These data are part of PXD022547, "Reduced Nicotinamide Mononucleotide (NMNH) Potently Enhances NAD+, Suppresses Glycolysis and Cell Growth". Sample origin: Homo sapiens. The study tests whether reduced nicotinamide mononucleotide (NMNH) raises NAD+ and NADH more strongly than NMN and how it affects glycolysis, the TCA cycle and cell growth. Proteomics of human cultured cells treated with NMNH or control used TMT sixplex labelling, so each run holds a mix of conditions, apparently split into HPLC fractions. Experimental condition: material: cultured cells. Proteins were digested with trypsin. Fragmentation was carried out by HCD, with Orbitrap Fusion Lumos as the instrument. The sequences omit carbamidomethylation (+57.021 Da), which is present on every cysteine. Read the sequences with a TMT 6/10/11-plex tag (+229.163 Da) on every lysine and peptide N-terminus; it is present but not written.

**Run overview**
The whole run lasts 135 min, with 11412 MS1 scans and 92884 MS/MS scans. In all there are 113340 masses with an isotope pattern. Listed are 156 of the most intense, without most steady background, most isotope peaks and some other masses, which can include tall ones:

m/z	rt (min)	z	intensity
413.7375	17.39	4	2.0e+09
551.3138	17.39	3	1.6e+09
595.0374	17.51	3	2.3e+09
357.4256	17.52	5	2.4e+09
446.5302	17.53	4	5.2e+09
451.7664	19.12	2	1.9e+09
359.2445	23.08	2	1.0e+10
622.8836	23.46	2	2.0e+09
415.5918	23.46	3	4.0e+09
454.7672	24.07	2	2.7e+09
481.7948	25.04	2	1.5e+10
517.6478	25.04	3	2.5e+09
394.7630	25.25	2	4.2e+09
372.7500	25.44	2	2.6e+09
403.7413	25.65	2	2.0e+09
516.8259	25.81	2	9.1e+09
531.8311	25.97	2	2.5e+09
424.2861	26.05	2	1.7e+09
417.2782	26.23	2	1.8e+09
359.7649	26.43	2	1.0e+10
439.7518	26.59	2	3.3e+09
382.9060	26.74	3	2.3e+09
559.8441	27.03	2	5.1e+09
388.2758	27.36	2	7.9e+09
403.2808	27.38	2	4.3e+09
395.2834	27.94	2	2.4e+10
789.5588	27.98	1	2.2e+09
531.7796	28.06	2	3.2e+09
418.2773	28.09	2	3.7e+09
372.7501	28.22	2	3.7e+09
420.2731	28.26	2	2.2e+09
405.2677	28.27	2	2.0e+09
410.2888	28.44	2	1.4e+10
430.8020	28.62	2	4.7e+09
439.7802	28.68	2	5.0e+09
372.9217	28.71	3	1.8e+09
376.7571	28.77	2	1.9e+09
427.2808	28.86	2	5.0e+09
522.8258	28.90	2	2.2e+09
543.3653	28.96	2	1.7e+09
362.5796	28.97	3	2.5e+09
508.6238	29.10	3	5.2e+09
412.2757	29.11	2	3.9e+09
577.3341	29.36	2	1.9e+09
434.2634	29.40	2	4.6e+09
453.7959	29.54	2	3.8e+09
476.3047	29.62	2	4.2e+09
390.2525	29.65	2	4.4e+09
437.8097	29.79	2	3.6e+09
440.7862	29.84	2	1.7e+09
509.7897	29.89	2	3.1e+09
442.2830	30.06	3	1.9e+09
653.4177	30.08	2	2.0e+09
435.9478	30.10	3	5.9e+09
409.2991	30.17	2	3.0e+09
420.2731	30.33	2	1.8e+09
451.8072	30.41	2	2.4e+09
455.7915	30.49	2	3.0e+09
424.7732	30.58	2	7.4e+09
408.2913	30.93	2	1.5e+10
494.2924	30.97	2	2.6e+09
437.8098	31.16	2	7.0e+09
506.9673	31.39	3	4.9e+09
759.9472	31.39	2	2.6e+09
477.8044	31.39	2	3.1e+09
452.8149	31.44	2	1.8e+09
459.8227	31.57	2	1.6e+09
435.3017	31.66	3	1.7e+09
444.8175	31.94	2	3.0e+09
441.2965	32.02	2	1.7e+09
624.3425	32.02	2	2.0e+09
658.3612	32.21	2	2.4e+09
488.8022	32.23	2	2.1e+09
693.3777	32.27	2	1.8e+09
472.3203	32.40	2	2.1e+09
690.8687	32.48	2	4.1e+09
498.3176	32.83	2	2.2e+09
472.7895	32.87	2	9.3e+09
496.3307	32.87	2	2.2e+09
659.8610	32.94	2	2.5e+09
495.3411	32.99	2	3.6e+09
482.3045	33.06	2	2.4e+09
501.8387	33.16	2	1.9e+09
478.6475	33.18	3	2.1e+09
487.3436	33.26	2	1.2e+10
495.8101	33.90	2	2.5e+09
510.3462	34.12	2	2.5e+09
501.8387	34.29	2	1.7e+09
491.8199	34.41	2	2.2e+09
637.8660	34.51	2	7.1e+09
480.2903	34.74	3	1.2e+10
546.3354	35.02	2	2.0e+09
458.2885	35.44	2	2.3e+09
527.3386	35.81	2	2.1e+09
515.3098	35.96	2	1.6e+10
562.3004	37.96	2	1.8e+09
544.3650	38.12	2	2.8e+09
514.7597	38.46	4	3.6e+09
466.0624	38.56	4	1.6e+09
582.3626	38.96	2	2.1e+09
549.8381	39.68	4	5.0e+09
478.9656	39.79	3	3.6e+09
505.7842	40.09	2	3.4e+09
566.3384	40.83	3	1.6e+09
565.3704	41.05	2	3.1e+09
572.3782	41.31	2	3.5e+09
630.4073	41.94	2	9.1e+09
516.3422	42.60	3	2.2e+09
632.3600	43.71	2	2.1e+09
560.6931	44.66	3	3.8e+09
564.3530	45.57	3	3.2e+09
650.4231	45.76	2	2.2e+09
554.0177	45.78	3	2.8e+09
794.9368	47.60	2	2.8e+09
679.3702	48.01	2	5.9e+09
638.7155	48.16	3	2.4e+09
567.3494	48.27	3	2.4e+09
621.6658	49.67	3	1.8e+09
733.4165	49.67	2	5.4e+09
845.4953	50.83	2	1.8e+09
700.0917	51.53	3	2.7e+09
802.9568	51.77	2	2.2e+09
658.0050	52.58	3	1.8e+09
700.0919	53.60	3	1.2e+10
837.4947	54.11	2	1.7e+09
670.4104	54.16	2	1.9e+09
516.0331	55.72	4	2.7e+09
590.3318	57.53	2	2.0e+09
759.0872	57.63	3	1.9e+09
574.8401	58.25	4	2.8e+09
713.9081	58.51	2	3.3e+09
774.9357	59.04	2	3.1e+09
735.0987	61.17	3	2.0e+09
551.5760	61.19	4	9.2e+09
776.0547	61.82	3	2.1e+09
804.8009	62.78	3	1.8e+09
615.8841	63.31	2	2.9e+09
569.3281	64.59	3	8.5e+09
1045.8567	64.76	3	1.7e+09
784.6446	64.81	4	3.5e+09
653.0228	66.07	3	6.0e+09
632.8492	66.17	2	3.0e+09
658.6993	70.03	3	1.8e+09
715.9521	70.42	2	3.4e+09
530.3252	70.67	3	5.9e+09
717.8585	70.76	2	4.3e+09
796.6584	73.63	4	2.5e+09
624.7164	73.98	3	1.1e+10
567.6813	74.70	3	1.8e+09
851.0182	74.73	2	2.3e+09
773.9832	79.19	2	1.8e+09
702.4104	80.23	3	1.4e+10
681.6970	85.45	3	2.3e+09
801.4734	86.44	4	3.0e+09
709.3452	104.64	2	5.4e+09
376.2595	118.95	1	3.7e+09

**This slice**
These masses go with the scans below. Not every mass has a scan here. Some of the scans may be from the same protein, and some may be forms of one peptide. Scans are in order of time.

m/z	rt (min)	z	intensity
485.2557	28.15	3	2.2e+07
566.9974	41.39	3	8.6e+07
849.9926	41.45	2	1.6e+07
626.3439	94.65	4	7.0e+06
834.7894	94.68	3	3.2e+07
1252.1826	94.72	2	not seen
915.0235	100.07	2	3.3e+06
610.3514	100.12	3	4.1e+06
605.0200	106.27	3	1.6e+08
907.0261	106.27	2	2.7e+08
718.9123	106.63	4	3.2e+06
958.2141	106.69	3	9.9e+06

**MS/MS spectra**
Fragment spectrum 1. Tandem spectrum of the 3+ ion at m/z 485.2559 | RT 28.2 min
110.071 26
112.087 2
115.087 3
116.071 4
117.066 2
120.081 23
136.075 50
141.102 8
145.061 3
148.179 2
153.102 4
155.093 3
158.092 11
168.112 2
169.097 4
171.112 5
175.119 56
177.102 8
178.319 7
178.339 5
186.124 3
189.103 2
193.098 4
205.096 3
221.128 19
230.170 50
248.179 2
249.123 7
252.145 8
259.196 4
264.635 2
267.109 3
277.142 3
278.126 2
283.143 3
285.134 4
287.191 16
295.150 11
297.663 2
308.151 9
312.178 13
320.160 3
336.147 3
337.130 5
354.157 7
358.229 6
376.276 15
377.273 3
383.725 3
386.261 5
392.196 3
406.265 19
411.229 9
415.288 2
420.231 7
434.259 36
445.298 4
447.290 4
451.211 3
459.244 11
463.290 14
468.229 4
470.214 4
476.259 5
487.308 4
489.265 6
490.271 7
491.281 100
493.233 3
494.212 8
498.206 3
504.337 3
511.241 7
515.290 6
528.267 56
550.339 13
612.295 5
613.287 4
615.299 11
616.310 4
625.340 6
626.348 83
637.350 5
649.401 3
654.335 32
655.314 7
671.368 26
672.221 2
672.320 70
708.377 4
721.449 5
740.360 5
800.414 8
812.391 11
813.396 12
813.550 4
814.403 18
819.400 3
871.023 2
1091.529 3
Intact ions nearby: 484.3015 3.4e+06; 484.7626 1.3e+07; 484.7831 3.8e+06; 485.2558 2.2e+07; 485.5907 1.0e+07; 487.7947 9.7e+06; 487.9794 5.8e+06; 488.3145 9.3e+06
Interpreted peaks: no assignments
Peptide call: none found

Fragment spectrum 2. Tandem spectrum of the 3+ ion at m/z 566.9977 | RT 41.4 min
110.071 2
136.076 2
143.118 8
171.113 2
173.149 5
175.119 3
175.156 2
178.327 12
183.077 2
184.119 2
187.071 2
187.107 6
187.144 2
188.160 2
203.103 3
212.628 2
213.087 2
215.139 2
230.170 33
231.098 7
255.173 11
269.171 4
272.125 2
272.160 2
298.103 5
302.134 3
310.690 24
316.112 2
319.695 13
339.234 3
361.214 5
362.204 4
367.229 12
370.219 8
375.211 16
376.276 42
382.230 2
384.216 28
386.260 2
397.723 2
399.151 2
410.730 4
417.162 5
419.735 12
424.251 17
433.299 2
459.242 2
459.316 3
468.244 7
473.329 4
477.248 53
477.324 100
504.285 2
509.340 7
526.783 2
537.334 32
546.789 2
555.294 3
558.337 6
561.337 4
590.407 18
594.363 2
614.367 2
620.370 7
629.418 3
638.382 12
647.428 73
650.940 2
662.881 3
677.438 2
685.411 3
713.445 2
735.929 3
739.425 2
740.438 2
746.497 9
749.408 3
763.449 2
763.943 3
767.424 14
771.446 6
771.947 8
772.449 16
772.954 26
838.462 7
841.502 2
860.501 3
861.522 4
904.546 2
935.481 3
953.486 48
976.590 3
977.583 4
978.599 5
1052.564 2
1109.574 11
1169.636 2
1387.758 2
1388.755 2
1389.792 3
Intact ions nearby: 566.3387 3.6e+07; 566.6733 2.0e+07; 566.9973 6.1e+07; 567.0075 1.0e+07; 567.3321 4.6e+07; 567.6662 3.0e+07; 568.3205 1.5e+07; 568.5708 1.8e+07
Interpreted peaks:
imm. H 110.071
internal GL-CO 143.118
internal GL 171.113
b(1)++ 184.119
internal AD 187.071
internal LT-CO 187.144
internal TE-CO 203.103
b(2)++ 212.628
internal TE-H2O 213.087
internal LT 215.139
cleaved tag 230.170
internal TE 231.098
b(3)++ 269.171
internal DVG 272.125
internal GLT 272.160
internal EAD-H2O 298.103
internal TEA 302.134
b(4)-H2O++ 310.690
internal EAD 316.112
b(4)++ 319.695
a(1) 339.234
b(1) 367.229
b(5)-H2O++ 375.211
y(1) 376.276
b(5)++ 384.216
b(6)-H2O++ 410.730
internal TEAD 417.162
b(6)++ 419.735
b(2) 424.251
y(2)-H2O 459.316
b(7)-H2O++ 468.244
b(7)++ 477.248
y(2) 477.324
a(3) 509.340
b(8)++ 526.783
b(3) 537.334
b(9)++ 555.294
y(3) 590.407
b(4)-H2O 620.370
y(4)-H2O 629.418
b(4) 638.382
y(4) 647.428
a(5) 739.425
y(5) 746.497
b(5)-H2O 749.408
b(5) 767.424
b(6) 838.462
y(6) 861.522
b(7)-H2O 935.481
b(7) 953.486
b(8) 1052.564
b(9) 1109.574
Peptide call: HGLTEADVGITK
ID confidence: 0.99
Competing matches: none found

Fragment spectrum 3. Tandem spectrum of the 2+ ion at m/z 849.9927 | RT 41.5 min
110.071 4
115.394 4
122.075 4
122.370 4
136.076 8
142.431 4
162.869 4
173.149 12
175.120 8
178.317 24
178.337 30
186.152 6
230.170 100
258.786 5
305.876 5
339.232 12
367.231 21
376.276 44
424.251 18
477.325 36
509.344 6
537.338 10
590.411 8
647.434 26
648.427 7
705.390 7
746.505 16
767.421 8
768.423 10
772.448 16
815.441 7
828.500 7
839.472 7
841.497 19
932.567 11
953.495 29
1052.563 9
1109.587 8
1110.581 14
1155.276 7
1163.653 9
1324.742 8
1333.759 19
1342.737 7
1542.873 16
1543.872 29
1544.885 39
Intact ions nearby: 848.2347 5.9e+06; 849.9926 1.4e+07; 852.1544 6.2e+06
The same neutral mass as scan 2, in a different charge state and at about the same time. The peaks in common include scan 2's b(7), b(8), b(9), y(1), y(2), y(3), y(4) and y(5).
Interpreted peaks:
imm. H 110.071
cleaved tag 230.170
a(1) 339.232
b(1) 367.231
y(1) 376.276
b(2) 424.251
y(2) 477.325
a(3) 509.344
b(3) 537.338
y(3) 590.411
y(4) 647.434
y(5) 746.505
b(5) 767.421
y(7) 932.567
b(7) 953.495
b(8) 1052.563
b(9) 1109.587
Peptide call: HGLTEADVGITK
ID confidence: 0.99
Competing matches: none found

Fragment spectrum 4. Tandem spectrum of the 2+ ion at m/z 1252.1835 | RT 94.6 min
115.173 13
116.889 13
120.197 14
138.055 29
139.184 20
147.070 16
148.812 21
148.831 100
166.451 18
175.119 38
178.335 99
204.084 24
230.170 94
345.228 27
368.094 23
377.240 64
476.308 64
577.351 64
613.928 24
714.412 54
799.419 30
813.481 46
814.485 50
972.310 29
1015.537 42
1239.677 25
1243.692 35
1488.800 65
Interpreted peaks:
y(1) 175.119
cleaved tag 230.170
y(3) 345.228
b(1) 377.240
b(2) 476.308
b(3) 577.351
b(4) 714.412
b(5) 813.481
b(5) M+1 814.485
b(7) 1015.537
Peptide call: FVTHVSDWGALATISTLEAVR selected as M+1
ID confidence: 0.90
Competing matches: none found

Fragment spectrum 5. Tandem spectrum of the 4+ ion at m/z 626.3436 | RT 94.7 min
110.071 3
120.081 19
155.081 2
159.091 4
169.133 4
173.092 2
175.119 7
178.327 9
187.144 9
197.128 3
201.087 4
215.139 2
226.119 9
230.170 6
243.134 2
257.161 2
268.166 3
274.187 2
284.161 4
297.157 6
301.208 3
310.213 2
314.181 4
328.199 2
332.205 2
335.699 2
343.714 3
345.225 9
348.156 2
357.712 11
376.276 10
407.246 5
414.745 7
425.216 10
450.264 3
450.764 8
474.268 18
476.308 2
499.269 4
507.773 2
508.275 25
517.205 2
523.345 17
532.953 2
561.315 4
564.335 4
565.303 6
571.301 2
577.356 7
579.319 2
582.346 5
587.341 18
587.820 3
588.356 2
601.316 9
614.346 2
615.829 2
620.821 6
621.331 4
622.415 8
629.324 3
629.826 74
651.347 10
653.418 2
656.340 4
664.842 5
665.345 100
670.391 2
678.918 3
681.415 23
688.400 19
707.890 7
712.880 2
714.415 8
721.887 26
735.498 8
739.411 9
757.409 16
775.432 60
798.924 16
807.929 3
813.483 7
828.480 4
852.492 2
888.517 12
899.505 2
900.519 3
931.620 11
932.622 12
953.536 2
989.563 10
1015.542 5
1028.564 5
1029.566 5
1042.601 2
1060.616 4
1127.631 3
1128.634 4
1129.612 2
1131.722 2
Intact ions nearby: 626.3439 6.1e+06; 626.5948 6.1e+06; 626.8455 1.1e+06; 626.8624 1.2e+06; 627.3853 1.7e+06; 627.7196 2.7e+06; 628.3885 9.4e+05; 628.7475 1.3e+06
Interpreted peaks:
imm. H 110.071
imm. F 120.081
internal AT-H2O 155.081
imm. W 159.091
internal AT 173.092
y(1) 175.119
internal TI-CO 187.144
internal TI-H2O 197.128
internal EA 201.087
internal TI 215.139
cleaved tag 230.170
internal LE 243.134
y(2)-NH3 257.161
y(2) 274.187
y(3)-NH3 328.199
y(6)-H2O++ 335.699
y(3) 345.225
b(4)++ 357.712
b(5)++ 407.246
internal THVS 425.216
b(6)++ 450.764
y(4) 474.268
b(2) 476.308
b(7)-H2O++ 499.269
b(7)++ 508.275
b(3) 577.356
b(8)++ 601.316
y(12)-NH3++ 614.346
b(9)-H2O++ 620.821
b(9)++ 629.826
b(10)-H2O++ 656.340
b(10)++ 665.345
y(6)-H2O 670.391
y(6) 688.400
b(11)-H2O++ 712.880
b(4) 714.415
b(11)++ 721.887
b(12)++ 757.409
y(7) 775.432
b(13)-H2O++ 798.924
b(13)++ 807.929
b(5) 813.483
y(8) 888.517
b(6) 900.519
y(9) 989.563
b(7) 1015.542
y(10)-H2O 1042.601
Peptide call: FVTHVSDWGALATISTLEAVR
ID confidence: 0.99
Competing matches: none found

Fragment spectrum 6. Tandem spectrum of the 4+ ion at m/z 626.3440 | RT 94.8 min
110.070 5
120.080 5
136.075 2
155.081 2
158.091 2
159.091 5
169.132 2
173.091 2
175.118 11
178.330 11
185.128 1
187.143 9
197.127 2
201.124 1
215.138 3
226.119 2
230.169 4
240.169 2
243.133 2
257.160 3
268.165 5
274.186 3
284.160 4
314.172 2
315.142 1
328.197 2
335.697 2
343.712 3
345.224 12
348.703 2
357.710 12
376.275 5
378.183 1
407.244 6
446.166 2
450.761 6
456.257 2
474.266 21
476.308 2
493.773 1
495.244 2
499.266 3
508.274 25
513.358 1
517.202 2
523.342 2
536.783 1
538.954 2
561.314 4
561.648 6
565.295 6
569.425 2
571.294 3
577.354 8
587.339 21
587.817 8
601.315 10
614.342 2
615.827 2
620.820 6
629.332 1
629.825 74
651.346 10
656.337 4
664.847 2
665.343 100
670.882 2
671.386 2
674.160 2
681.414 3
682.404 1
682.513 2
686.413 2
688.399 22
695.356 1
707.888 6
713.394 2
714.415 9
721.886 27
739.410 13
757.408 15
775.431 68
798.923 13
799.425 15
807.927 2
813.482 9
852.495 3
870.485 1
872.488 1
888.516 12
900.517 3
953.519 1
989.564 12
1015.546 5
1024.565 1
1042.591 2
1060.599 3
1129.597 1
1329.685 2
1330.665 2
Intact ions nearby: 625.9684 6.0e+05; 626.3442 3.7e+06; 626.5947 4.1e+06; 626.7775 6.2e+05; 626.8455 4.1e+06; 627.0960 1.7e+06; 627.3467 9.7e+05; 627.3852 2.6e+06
The same precursor as scan 5 and at about the same time. The peaks in common include that scan's y(1), y(2), y(3), y(4), y(6), y(7), y(8) and y(9).
Interpreted peaks:
imm. H 110.070
imm. F 120.080
internal AT-H2O 155.081
y(1)-NH3 158.091
imm. W 159.091
internal AT 173.091
y(1) 175.118
internal AL 185.128
internal TI-CO 187.143
internal TI-H2O 197.127
internal VT 201.124
internal TI 215.138
cleaved tag 230.169
internal LE 243.133
y(2)-NH3 257.160
y(2) 274.186
internal LEA 314.172
y(3)-NH3 328.197
y(6)-H2O++ 335.697
y(3) 345.224
b(4)-H2O++ 348.703
b(4)++ 357.710
b(5)++ 407.244
internal SDWG 446.166
b(6)++ 450.761
y(4)-H2O 456.257
y(4) 474.266
b(2) 476.308
b(7)-H2O++ 499.266
b(7)++ 508.274
b(3) 577.354
b(8)++ 601.315
b(9)-H2O++ 620.820
b(9)++ 629.825
b(10)-H2O++ 656.337
b(10)++ 665.343
y(6) 688.399
b(4) 714.415
b(11)++ 721.886
b(12)++ 757.408
y(7) 775.431
b(13)-H2O++ 798.923
b(13)-H2O++ M+1 799.425
b(13)++ 807.927
b(5) 813.482
y(8) 888.516
b(6) 900.517
y(9) 989.564
b(7) 1015.546
y(10)-H2O 1042.591
y(10) 1060.599
b(10) 1329.685
Peptide call: FVTHVSDWGALATISTLEAVR
ID confidence: 0.99
Competing matches: none found

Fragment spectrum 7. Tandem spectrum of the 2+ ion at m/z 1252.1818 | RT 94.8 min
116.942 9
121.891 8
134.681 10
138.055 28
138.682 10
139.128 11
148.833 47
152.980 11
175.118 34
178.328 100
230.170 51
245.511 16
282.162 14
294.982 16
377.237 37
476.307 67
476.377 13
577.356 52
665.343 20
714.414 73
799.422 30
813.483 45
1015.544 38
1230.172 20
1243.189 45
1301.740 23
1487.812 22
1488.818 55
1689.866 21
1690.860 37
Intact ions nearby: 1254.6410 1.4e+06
Interpreted peaks:
y(1) 175.118
cleaved tag 230.170
b(1) 377.237
b(2) 476.307
b(3) 577.356
b(10)++ 665.343
b(4) 714.414
b(5) 813.483
b(7) 1015.544
y(13) 1301.740
y(14) 1487.812
y(14) M+1 1488.818
y(16) 1689.866
y(16) M+1 1690.860
Peptide call: FVTHVSDWGALATISTLEAVR selected as M+1
ID confidence: 0.90
Competing matches: none found

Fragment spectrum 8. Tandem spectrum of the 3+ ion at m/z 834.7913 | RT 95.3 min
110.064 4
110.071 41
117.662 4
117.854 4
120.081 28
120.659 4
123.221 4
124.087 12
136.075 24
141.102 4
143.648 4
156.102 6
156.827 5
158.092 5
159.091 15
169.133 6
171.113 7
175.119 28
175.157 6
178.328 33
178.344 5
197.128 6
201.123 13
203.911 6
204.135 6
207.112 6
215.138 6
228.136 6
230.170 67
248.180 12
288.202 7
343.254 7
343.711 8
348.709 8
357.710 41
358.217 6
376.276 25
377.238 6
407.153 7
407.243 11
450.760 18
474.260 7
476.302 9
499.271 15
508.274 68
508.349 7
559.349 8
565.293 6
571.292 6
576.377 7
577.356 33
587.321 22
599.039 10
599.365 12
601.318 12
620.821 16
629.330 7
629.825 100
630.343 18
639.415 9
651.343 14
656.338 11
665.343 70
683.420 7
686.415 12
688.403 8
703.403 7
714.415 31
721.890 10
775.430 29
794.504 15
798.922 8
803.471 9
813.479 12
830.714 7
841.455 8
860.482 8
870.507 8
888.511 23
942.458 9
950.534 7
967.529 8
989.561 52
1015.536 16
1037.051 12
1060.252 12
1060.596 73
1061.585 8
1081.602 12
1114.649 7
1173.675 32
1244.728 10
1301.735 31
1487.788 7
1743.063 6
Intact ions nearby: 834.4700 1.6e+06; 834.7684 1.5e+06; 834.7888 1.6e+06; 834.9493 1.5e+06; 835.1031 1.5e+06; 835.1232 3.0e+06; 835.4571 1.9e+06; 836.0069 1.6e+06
Same neutral mass as scan 6, in a different charge state and at about the same time. The peaks in common include that scan's b(11)++, y(1), y(4), y(6), y(7), y(8), y(9) and y(10).
Interpreted peaks:
imm. H 110.071
imm. F 120.081
y(1)-NH3 158.092
imm. W 159.091
internal AV 171.113
y(1) 175.119
internal TI-H2O 197.128
internal VT 201.123
internal TI 215.138
cleaved tag 230.170
b(4)-H2O++ 348.709
b(4)++ 357.710
b(1) 377.238
b(5)++ 407.243
b(6)++ 450.760
y(4) 474.260
b(2) 476.302
b(7)-H2O++ 499.271
b(7)++ 508.274
b(3)-H2O 559.349
b(3) 577.356
b(8)++ 601.318
b(9)-H2O++ 620.821
b(9)++ 629.825
b(10)-H2O++ 656.338
b(10)++ 665.343
a(4) 686.415
y(6) 688.403
b(4) 714.415
b(11)++ 721.890
y(7) 775.430
b(13)-H2O++ 798.922
b(5) 813.479
y(8)-H2O 870.507
y(8) 888.511
y(9) 989.561
b(7) 1015.536
y(10) 1060.596
y(11) 1173.675
y(12) 1244.728
y(13) 1301.735
Peptide call: FVTHVSDWGALATISTLEAVR
ID confidence: 0.99
Competing matches: none found

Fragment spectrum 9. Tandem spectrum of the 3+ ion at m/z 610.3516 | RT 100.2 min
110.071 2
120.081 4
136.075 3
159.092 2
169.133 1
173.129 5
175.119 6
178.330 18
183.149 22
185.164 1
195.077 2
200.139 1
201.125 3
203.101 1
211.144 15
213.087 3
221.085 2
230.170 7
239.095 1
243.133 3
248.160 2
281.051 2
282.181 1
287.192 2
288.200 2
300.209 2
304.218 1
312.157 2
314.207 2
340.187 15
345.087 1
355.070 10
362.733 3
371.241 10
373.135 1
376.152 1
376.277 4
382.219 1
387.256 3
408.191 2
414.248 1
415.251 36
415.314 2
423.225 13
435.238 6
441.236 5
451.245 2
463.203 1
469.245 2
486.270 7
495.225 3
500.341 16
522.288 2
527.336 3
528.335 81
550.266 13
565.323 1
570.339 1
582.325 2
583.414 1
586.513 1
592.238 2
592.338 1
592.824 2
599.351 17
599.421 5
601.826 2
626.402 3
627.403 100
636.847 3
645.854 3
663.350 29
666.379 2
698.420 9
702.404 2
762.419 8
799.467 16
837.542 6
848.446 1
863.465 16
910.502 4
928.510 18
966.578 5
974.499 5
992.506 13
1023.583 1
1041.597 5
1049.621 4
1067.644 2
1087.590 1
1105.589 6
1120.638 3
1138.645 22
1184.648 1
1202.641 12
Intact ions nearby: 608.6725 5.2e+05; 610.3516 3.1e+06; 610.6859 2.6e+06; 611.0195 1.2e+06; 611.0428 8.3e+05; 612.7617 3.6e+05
Interpreted peaks:
internal TV-CO 173.129
y(1) 175.119
internal PL-CO 183.149
internal TV 201.125
internal PL 211.144
cleaved tag 230.170
internal LE 243.133
b(1) 287.192
y(2) 288.200
internal TVL 314.207
internal PLE 340.187
y(3)-CH4SO 371.241
internal LDM(+15.99) 376.152
a(2) 387.256
b(2) 415.251
y(3) 435.238
internal PLET 441.236
y(4)-CH4SO 486.270
a(3) 500.341
b(3) 528.335
y(4) 550.266
y(10)-H2O++ 592.824
y(5)-CH4SO 599.351
y(10)++ 601.826
b(4) 627.403
y(5) 663.350
y(6)-CH4SO 698.420
y(6) 762.419
y(7)-CH4SO 799.467
b(6) 837.542
y(7) 863.465
y(8)-CH4SO 928.510
b(7) 966.578
y(8)-H2O 974.499
y(8) 992.506
y(9)-CH4SO 1041.597
b(8)-H2O 1049.621
y(9)-H2O 1087.590
y(9) 1105.589
y(10)-CH4SO 1138.645
y(10) 1202.641
Peptide call: GQLVPLETVLDM(+15.99)LR
ID confidence: 0.99
Competing matches: none found

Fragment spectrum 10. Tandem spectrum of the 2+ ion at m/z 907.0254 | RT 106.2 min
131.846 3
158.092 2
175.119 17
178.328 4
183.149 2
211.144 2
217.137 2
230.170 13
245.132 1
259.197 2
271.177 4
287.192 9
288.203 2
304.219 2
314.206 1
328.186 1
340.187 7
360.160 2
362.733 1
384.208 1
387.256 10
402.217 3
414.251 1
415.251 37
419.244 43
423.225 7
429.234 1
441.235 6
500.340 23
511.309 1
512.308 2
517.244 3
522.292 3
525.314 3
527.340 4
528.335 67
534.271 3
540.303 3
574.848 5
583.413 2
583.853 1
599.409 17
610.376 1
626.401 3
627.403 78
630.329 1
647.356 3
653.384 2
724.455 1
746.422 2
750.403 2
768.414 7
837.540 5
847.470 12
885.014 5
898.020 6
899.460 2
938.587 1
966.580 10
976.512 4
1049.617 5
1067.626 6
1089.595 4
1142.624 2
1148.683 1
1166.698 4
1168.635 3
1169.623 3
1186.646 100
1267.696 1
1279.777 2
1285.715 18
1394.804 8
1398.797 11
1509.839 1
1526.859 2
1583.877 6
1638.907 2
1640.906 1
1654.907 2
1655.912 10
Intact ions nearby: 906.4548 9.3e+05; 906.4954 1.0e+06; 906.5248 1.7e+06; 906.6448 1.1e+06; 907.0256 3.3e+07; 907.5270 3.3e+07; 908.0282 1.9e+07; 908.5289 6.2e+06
Relative to scan 9, the neutral mass is about 16.00 Da lighter. Recurring here: that scan's b(1), b(2), b(3), b(4), b(6), b(7), y(1) and y(2). Moved by the same mass: that scan's y(3) to 419.244, y(4) to 534.271, y(5) to 647.356, y(6) to 746.422, y(7) to 847.470.
Interpreted peaks:
y(1)-NH3 158.092
y(1) 175.119
internal PL-CO 183.149
internal PL 211.144
internal ML-CO 217.137
cleaved tag 230.170
internal ML 245.132
a(1) 259.197
y(2)-NH3 271.177
b(1) 287.192
y(2) 288.203
internal TVL 314.206
internal VLD 328.186
internal PLE 340.187
internal LDM 360.160
a(2) 387.256
y(3)-NH3 402.217
b(2) 415.251
y(3) 419.244
internal TVLD 429.234
internal PLET 441.235
a(3) 500.340
b(3)-NH3 511.309
y(4)-NH3 517.244
b(3) 528.335
y(4) 534.271
internal PLETV 540.303
a(4) 599.409
b(4)-NH3 610.376
b(4) 627.403
y(5)-NH3 630.329
y(5) 647.356
internal PLETVL 653.384
b(5) 724.455
y(6) 746.422
b(6) 837.540
y(7) 847.470
precursor-H2O++ 898.020
a(7) 938.587
b(7) 966.580
y(8) 976.512
b(8)-H2O 1049.617
b(8) 1067.626
y(9) 1089.595
b(9)-H2O 1148.683
b(9) 1166.698
y(10)-H2O 1168.635
y(10)-NH3 1169.623
y(10) 1186.646
y(11)-H2O 1267.696
b(10) 1279.777
y(11) 1285.715
b(11) 1394.804
y(12) 1398.797
y(13)-NH3 1509.839
y(13) 1526.859
Peptide call: GQLVPLETVLDMLR
ID confidence: 0.99
Competing matches: none found

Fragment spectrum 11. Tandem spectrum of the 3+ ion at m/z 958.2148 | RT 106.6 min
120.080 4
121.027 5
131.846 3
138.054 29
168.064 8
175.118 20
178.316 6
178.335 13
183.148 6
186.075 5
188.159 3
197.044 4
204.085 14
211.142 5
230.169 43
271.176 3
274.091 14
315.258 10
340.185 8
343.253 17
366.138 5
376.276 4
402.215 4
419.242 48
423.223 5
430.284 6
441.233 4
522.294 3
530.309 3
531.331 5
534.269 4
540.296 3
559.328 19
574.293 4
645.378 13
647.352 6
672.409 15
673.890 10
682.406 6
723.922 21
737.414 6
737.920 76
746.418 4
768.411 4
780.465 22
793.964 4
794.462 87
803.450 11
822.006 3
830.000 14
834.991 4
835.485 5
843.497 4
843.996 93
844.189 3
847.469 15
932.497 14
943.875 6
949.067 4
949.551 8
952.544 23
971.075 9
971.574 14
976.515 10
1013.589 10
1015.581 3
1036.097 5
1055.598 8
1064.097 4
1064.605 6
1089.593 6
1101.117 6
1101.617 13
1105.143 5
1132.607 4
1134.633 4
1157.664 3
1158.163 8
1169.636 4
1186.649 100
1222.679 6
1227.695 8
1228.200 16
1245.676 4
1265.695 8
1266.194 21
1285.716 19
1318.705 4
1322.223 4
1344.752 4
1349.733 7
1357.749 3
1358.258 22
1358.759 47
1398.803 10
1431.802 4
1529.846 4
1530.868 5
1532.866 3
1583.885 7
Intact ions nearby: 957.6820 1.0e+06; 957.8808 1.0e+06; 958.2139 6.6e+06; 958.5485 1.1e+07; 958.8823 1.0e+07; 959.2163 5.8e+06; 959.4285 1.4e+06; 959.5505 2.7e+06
Relative to scan 10, the neutral mass is about 1059.59 Da heavier. Recurring here: that scan's y(5), y(6), y(7), y(8), y(9), y(10), y(11) and y(12).
Interpreted peaks:
y(1) 175.118
internal PL-CO 183.148
internal PL 211.142
cleaved tag 230.169
y(2)-NH3 271.176
a(1) 315.258
internal PLE 340.185
b(1) 343.253
y(3)-NH3 402.215
y(3) 419.242
b(2) 430.284
internal PLET 441.233
a(3) 531.331
y(4) 534.269
b(3) 559.328
b(7)++ 645.378
y(5) 647.352
b(4) 672.409
b(8)++ 673.890
b(9)++ 737.920
y(6) 746.418
b(10)++ 794.462
b(5) 803.450
b(11)-H2O++ 834.991
b(11)-NH3++ 835.485
b(11)++ 843.996
y(7) 847.469
b(6) 932.497
b(13)++ 949.067
precursor-NH3+++ 952.544
y(15)++ 971.075
y(15)++ M+1 971.574
y(8) 976.515
b(14)++ 1013.589
b(15)-NH3++ 1055.598
b(15)++ 1064.097
b(15)++ M+1 1064.605
y(9) 1089.593
y(17)++ 1101.117
y(17)++ M+1 1101.617
b(16)-NH3++ 1105.143
y(18)++ 1157.664
y(18)++ M+1 1158.163
y(10)-NH3 1169.636
y(10) 1186.649
b(18)++ 1227.695
b(18)++ M+1 1228.200
y(20)++ 1265.695
y(20)++ M+1 1266.194
y(11) 1285.716
y(12) 1398.803
y(14) 1583.885
Peptide call: LSEIMEKGQLVPLETVLDMLR
ID confidence: 0.99
Competing matches: none found

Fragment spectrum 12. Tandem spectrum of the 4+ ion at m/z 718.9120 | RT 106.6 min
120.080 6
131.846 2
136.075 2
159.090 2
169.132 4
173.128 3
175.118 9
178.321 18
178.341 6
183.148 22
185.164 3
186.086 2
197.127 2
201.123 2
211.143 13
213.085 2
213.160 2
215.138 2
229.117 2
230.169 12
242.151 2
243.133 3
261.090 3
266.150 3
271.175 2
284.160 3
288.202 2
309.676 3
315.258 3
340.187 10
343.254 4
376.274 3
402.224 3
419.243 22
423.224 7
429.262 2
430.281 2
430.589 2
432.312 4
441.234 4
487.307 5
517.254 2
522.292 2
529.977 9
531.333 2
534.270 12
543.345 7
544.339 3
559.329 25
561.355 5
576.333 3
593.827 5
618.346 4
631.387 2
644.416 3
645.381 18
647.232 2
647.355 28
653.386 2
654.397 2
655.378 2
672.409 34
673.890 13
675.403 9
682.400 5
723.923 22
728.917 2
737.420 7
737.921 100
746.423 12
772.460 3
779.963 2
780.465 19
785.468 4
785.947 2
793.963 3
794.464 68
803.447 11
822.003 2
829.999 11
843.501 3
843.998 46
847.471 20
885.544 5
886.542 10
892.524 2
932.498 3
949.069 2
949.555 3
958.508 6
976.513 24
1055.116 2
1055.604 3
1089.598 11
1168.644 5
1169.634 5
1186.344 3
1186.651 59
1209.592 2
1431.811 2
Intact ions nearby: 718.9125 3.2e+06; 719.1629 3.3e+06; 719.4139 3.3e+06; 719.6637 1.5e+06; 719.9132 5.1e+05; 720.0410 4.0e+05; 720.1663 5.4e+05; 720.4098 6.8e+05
The same neutral mass as scan 11, in a different charge state and at about the same time. Recurring here: scan 11's y(3), y(4), y(5), y(6), y(7), y(8), y(9) and y(10).
Interpreted peaks:
internal VP-CO 169.132
internal TV-CO 173.128
y(1) 175.118
internal PL-CO 183.148
internal LV-CO 185.164
internal GQ 186.086
internal VP 197.127
internal TV 201.123
internal PL 211.143
internal LV 213.160
internal EI-CO 215.138
internal LD 229.117
cleaved tag 230.169
internal QL 242.151
internal EI 243.133
internal ME 261.090
y(2)-NH3 271.175
y(2) 288.202
a(1) 315.258
internal PLE 340.187
b(1) 343.254
y(3) 419.243
b(2) 430.281
internal PLET 441.234
internal EK 487.307
a(3) 531.333
y(4) 534.270
internal KGQ 543.345
b(3) 559.329
y(10)++ 593.827
internal MEK 618.346
a(4) 644.416
b(7)++ 645.381
y(5) 647.355
internal PLETVL 653.386
b(4)-H2O 654.397
b(4) 672.409
b(8)++ 673.890
b(9)-H2O++ 728.917
b(9)++ 737.921
y(6) 746.423
b(10)-NH3++ 785.947
b(10)++ 794.464
b(5) 803.447
b(11)++ 843.998
y(7) 847.471
b(12)++ 892.524
b(6) 932.498
b(13)++ 949.069
y(8)-H2O 958.508
y(8) 976.513
b(15)-NH3++ 1055.604
y(9) 1089.598
y(10)-H2O 1168.644
y(10)-NH3 1169.634
y(10) 1186.651
Peptide call: LSEIMEKGQLVPLETVLDMLR
ID confidence: 0.99
Competing matches: none found

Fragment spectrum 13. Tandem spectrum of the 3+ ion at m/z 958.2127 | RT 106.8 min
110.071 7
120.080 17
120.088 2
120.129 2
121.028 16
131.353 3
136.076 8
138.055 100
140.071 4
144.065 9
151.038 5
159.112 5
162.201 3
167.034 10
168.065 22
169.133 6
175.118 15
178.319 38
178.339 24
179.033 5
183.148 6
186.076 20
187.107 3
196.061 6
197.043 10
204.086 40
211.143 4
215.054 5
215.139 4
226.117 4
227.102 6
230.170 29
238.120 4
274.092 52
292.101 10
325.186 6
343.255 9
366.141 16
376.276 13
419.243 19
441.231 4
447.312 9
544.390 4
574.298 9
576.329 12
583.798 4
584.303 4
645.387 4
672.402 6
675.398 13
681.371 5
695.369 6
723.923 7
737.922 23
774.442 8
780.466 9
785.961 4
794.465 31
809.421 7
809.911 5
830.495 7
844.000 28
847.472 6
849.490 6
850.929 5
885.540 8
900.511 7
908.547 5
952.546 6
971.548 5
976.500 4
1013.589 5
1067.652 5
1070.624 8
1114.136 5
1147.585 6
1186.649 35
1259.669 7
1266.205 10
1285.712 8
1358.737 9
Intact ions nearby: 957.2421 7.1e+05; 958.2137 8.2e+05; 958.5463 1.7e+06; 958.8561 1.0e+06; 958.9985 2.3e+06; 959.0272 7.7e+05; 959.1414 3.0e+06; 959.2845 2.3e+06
The same neutral mass as scan 12, at another charge and at about the same time. The peaks in common include that scan's b(7)++, b(9)++, b(10)++, b(11)++, y(1), y(3), y(7) and y(10).
Interpreted peaks:
y(1) 175.118
cleaved tag 230.170
b(1) 343.255
y(3) 419.243
b(7)++ 645.387
b(9)++ 737.922
b(10)-NH3++ 785.961
b(10)++ 794.465
b(11)++ 844.000
y(7) 847.472
precursor-NH3+++ 952.546
b(14)++ 1013.589
y(10) 1186.649
y(11) 1285.712
Peptide call: LSEIMEKGQLVPLETVLDMLR
ID confidence: 0.99
Competing matches: none found

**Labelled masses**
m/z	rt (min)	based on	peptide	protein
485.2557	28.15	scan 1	unlabelled	-
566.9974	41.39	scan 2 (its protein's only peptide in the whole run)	HGLTEADVGITK	PUS7 (rests on one peptide)
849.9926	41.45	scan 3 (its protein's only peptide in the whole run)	HGLTEADVGITK	PUS7 (rests on one peptide)
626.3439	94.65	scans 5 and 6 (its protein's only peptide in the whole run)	FVTHVSDWGALATISTLEAVR	CREG1 (rests on one peptide)
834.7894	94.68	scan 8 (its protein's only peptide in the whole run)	FVTHVSDWGALATISTLEAVR	CREG1 (rests on one peptide)
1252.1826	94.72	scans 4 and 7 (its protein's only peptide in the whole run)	FVTHVSDWGALATISTLEAVR selected as M+1	CREG1 (rests on one peptide)
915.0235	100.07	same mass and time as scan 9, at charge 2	GQLVPLETVLDM(+15.99)LR	AK1
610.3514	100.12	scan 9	GQLVPLETVLDM(+15.99)LR	AK1
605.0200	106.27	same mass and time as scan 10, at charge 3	GQLVPLETVLDMLR	AK1
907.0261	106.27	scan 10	GQLVPLETVLDMLR	AK1
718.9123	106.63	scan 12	LSEIMEKGQLVPLETVLDMLR	AK1
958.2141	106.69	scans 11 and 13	LSEIMEKGQLVPLETVLDMLR	AK1

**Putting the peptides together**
- Scans 9, 10, 11, 12 and 13: 2 peptides of Adenylate kinase isoenzyme 1 (AK1, P00568). These scans cover residues 57-77 of its 194 residues.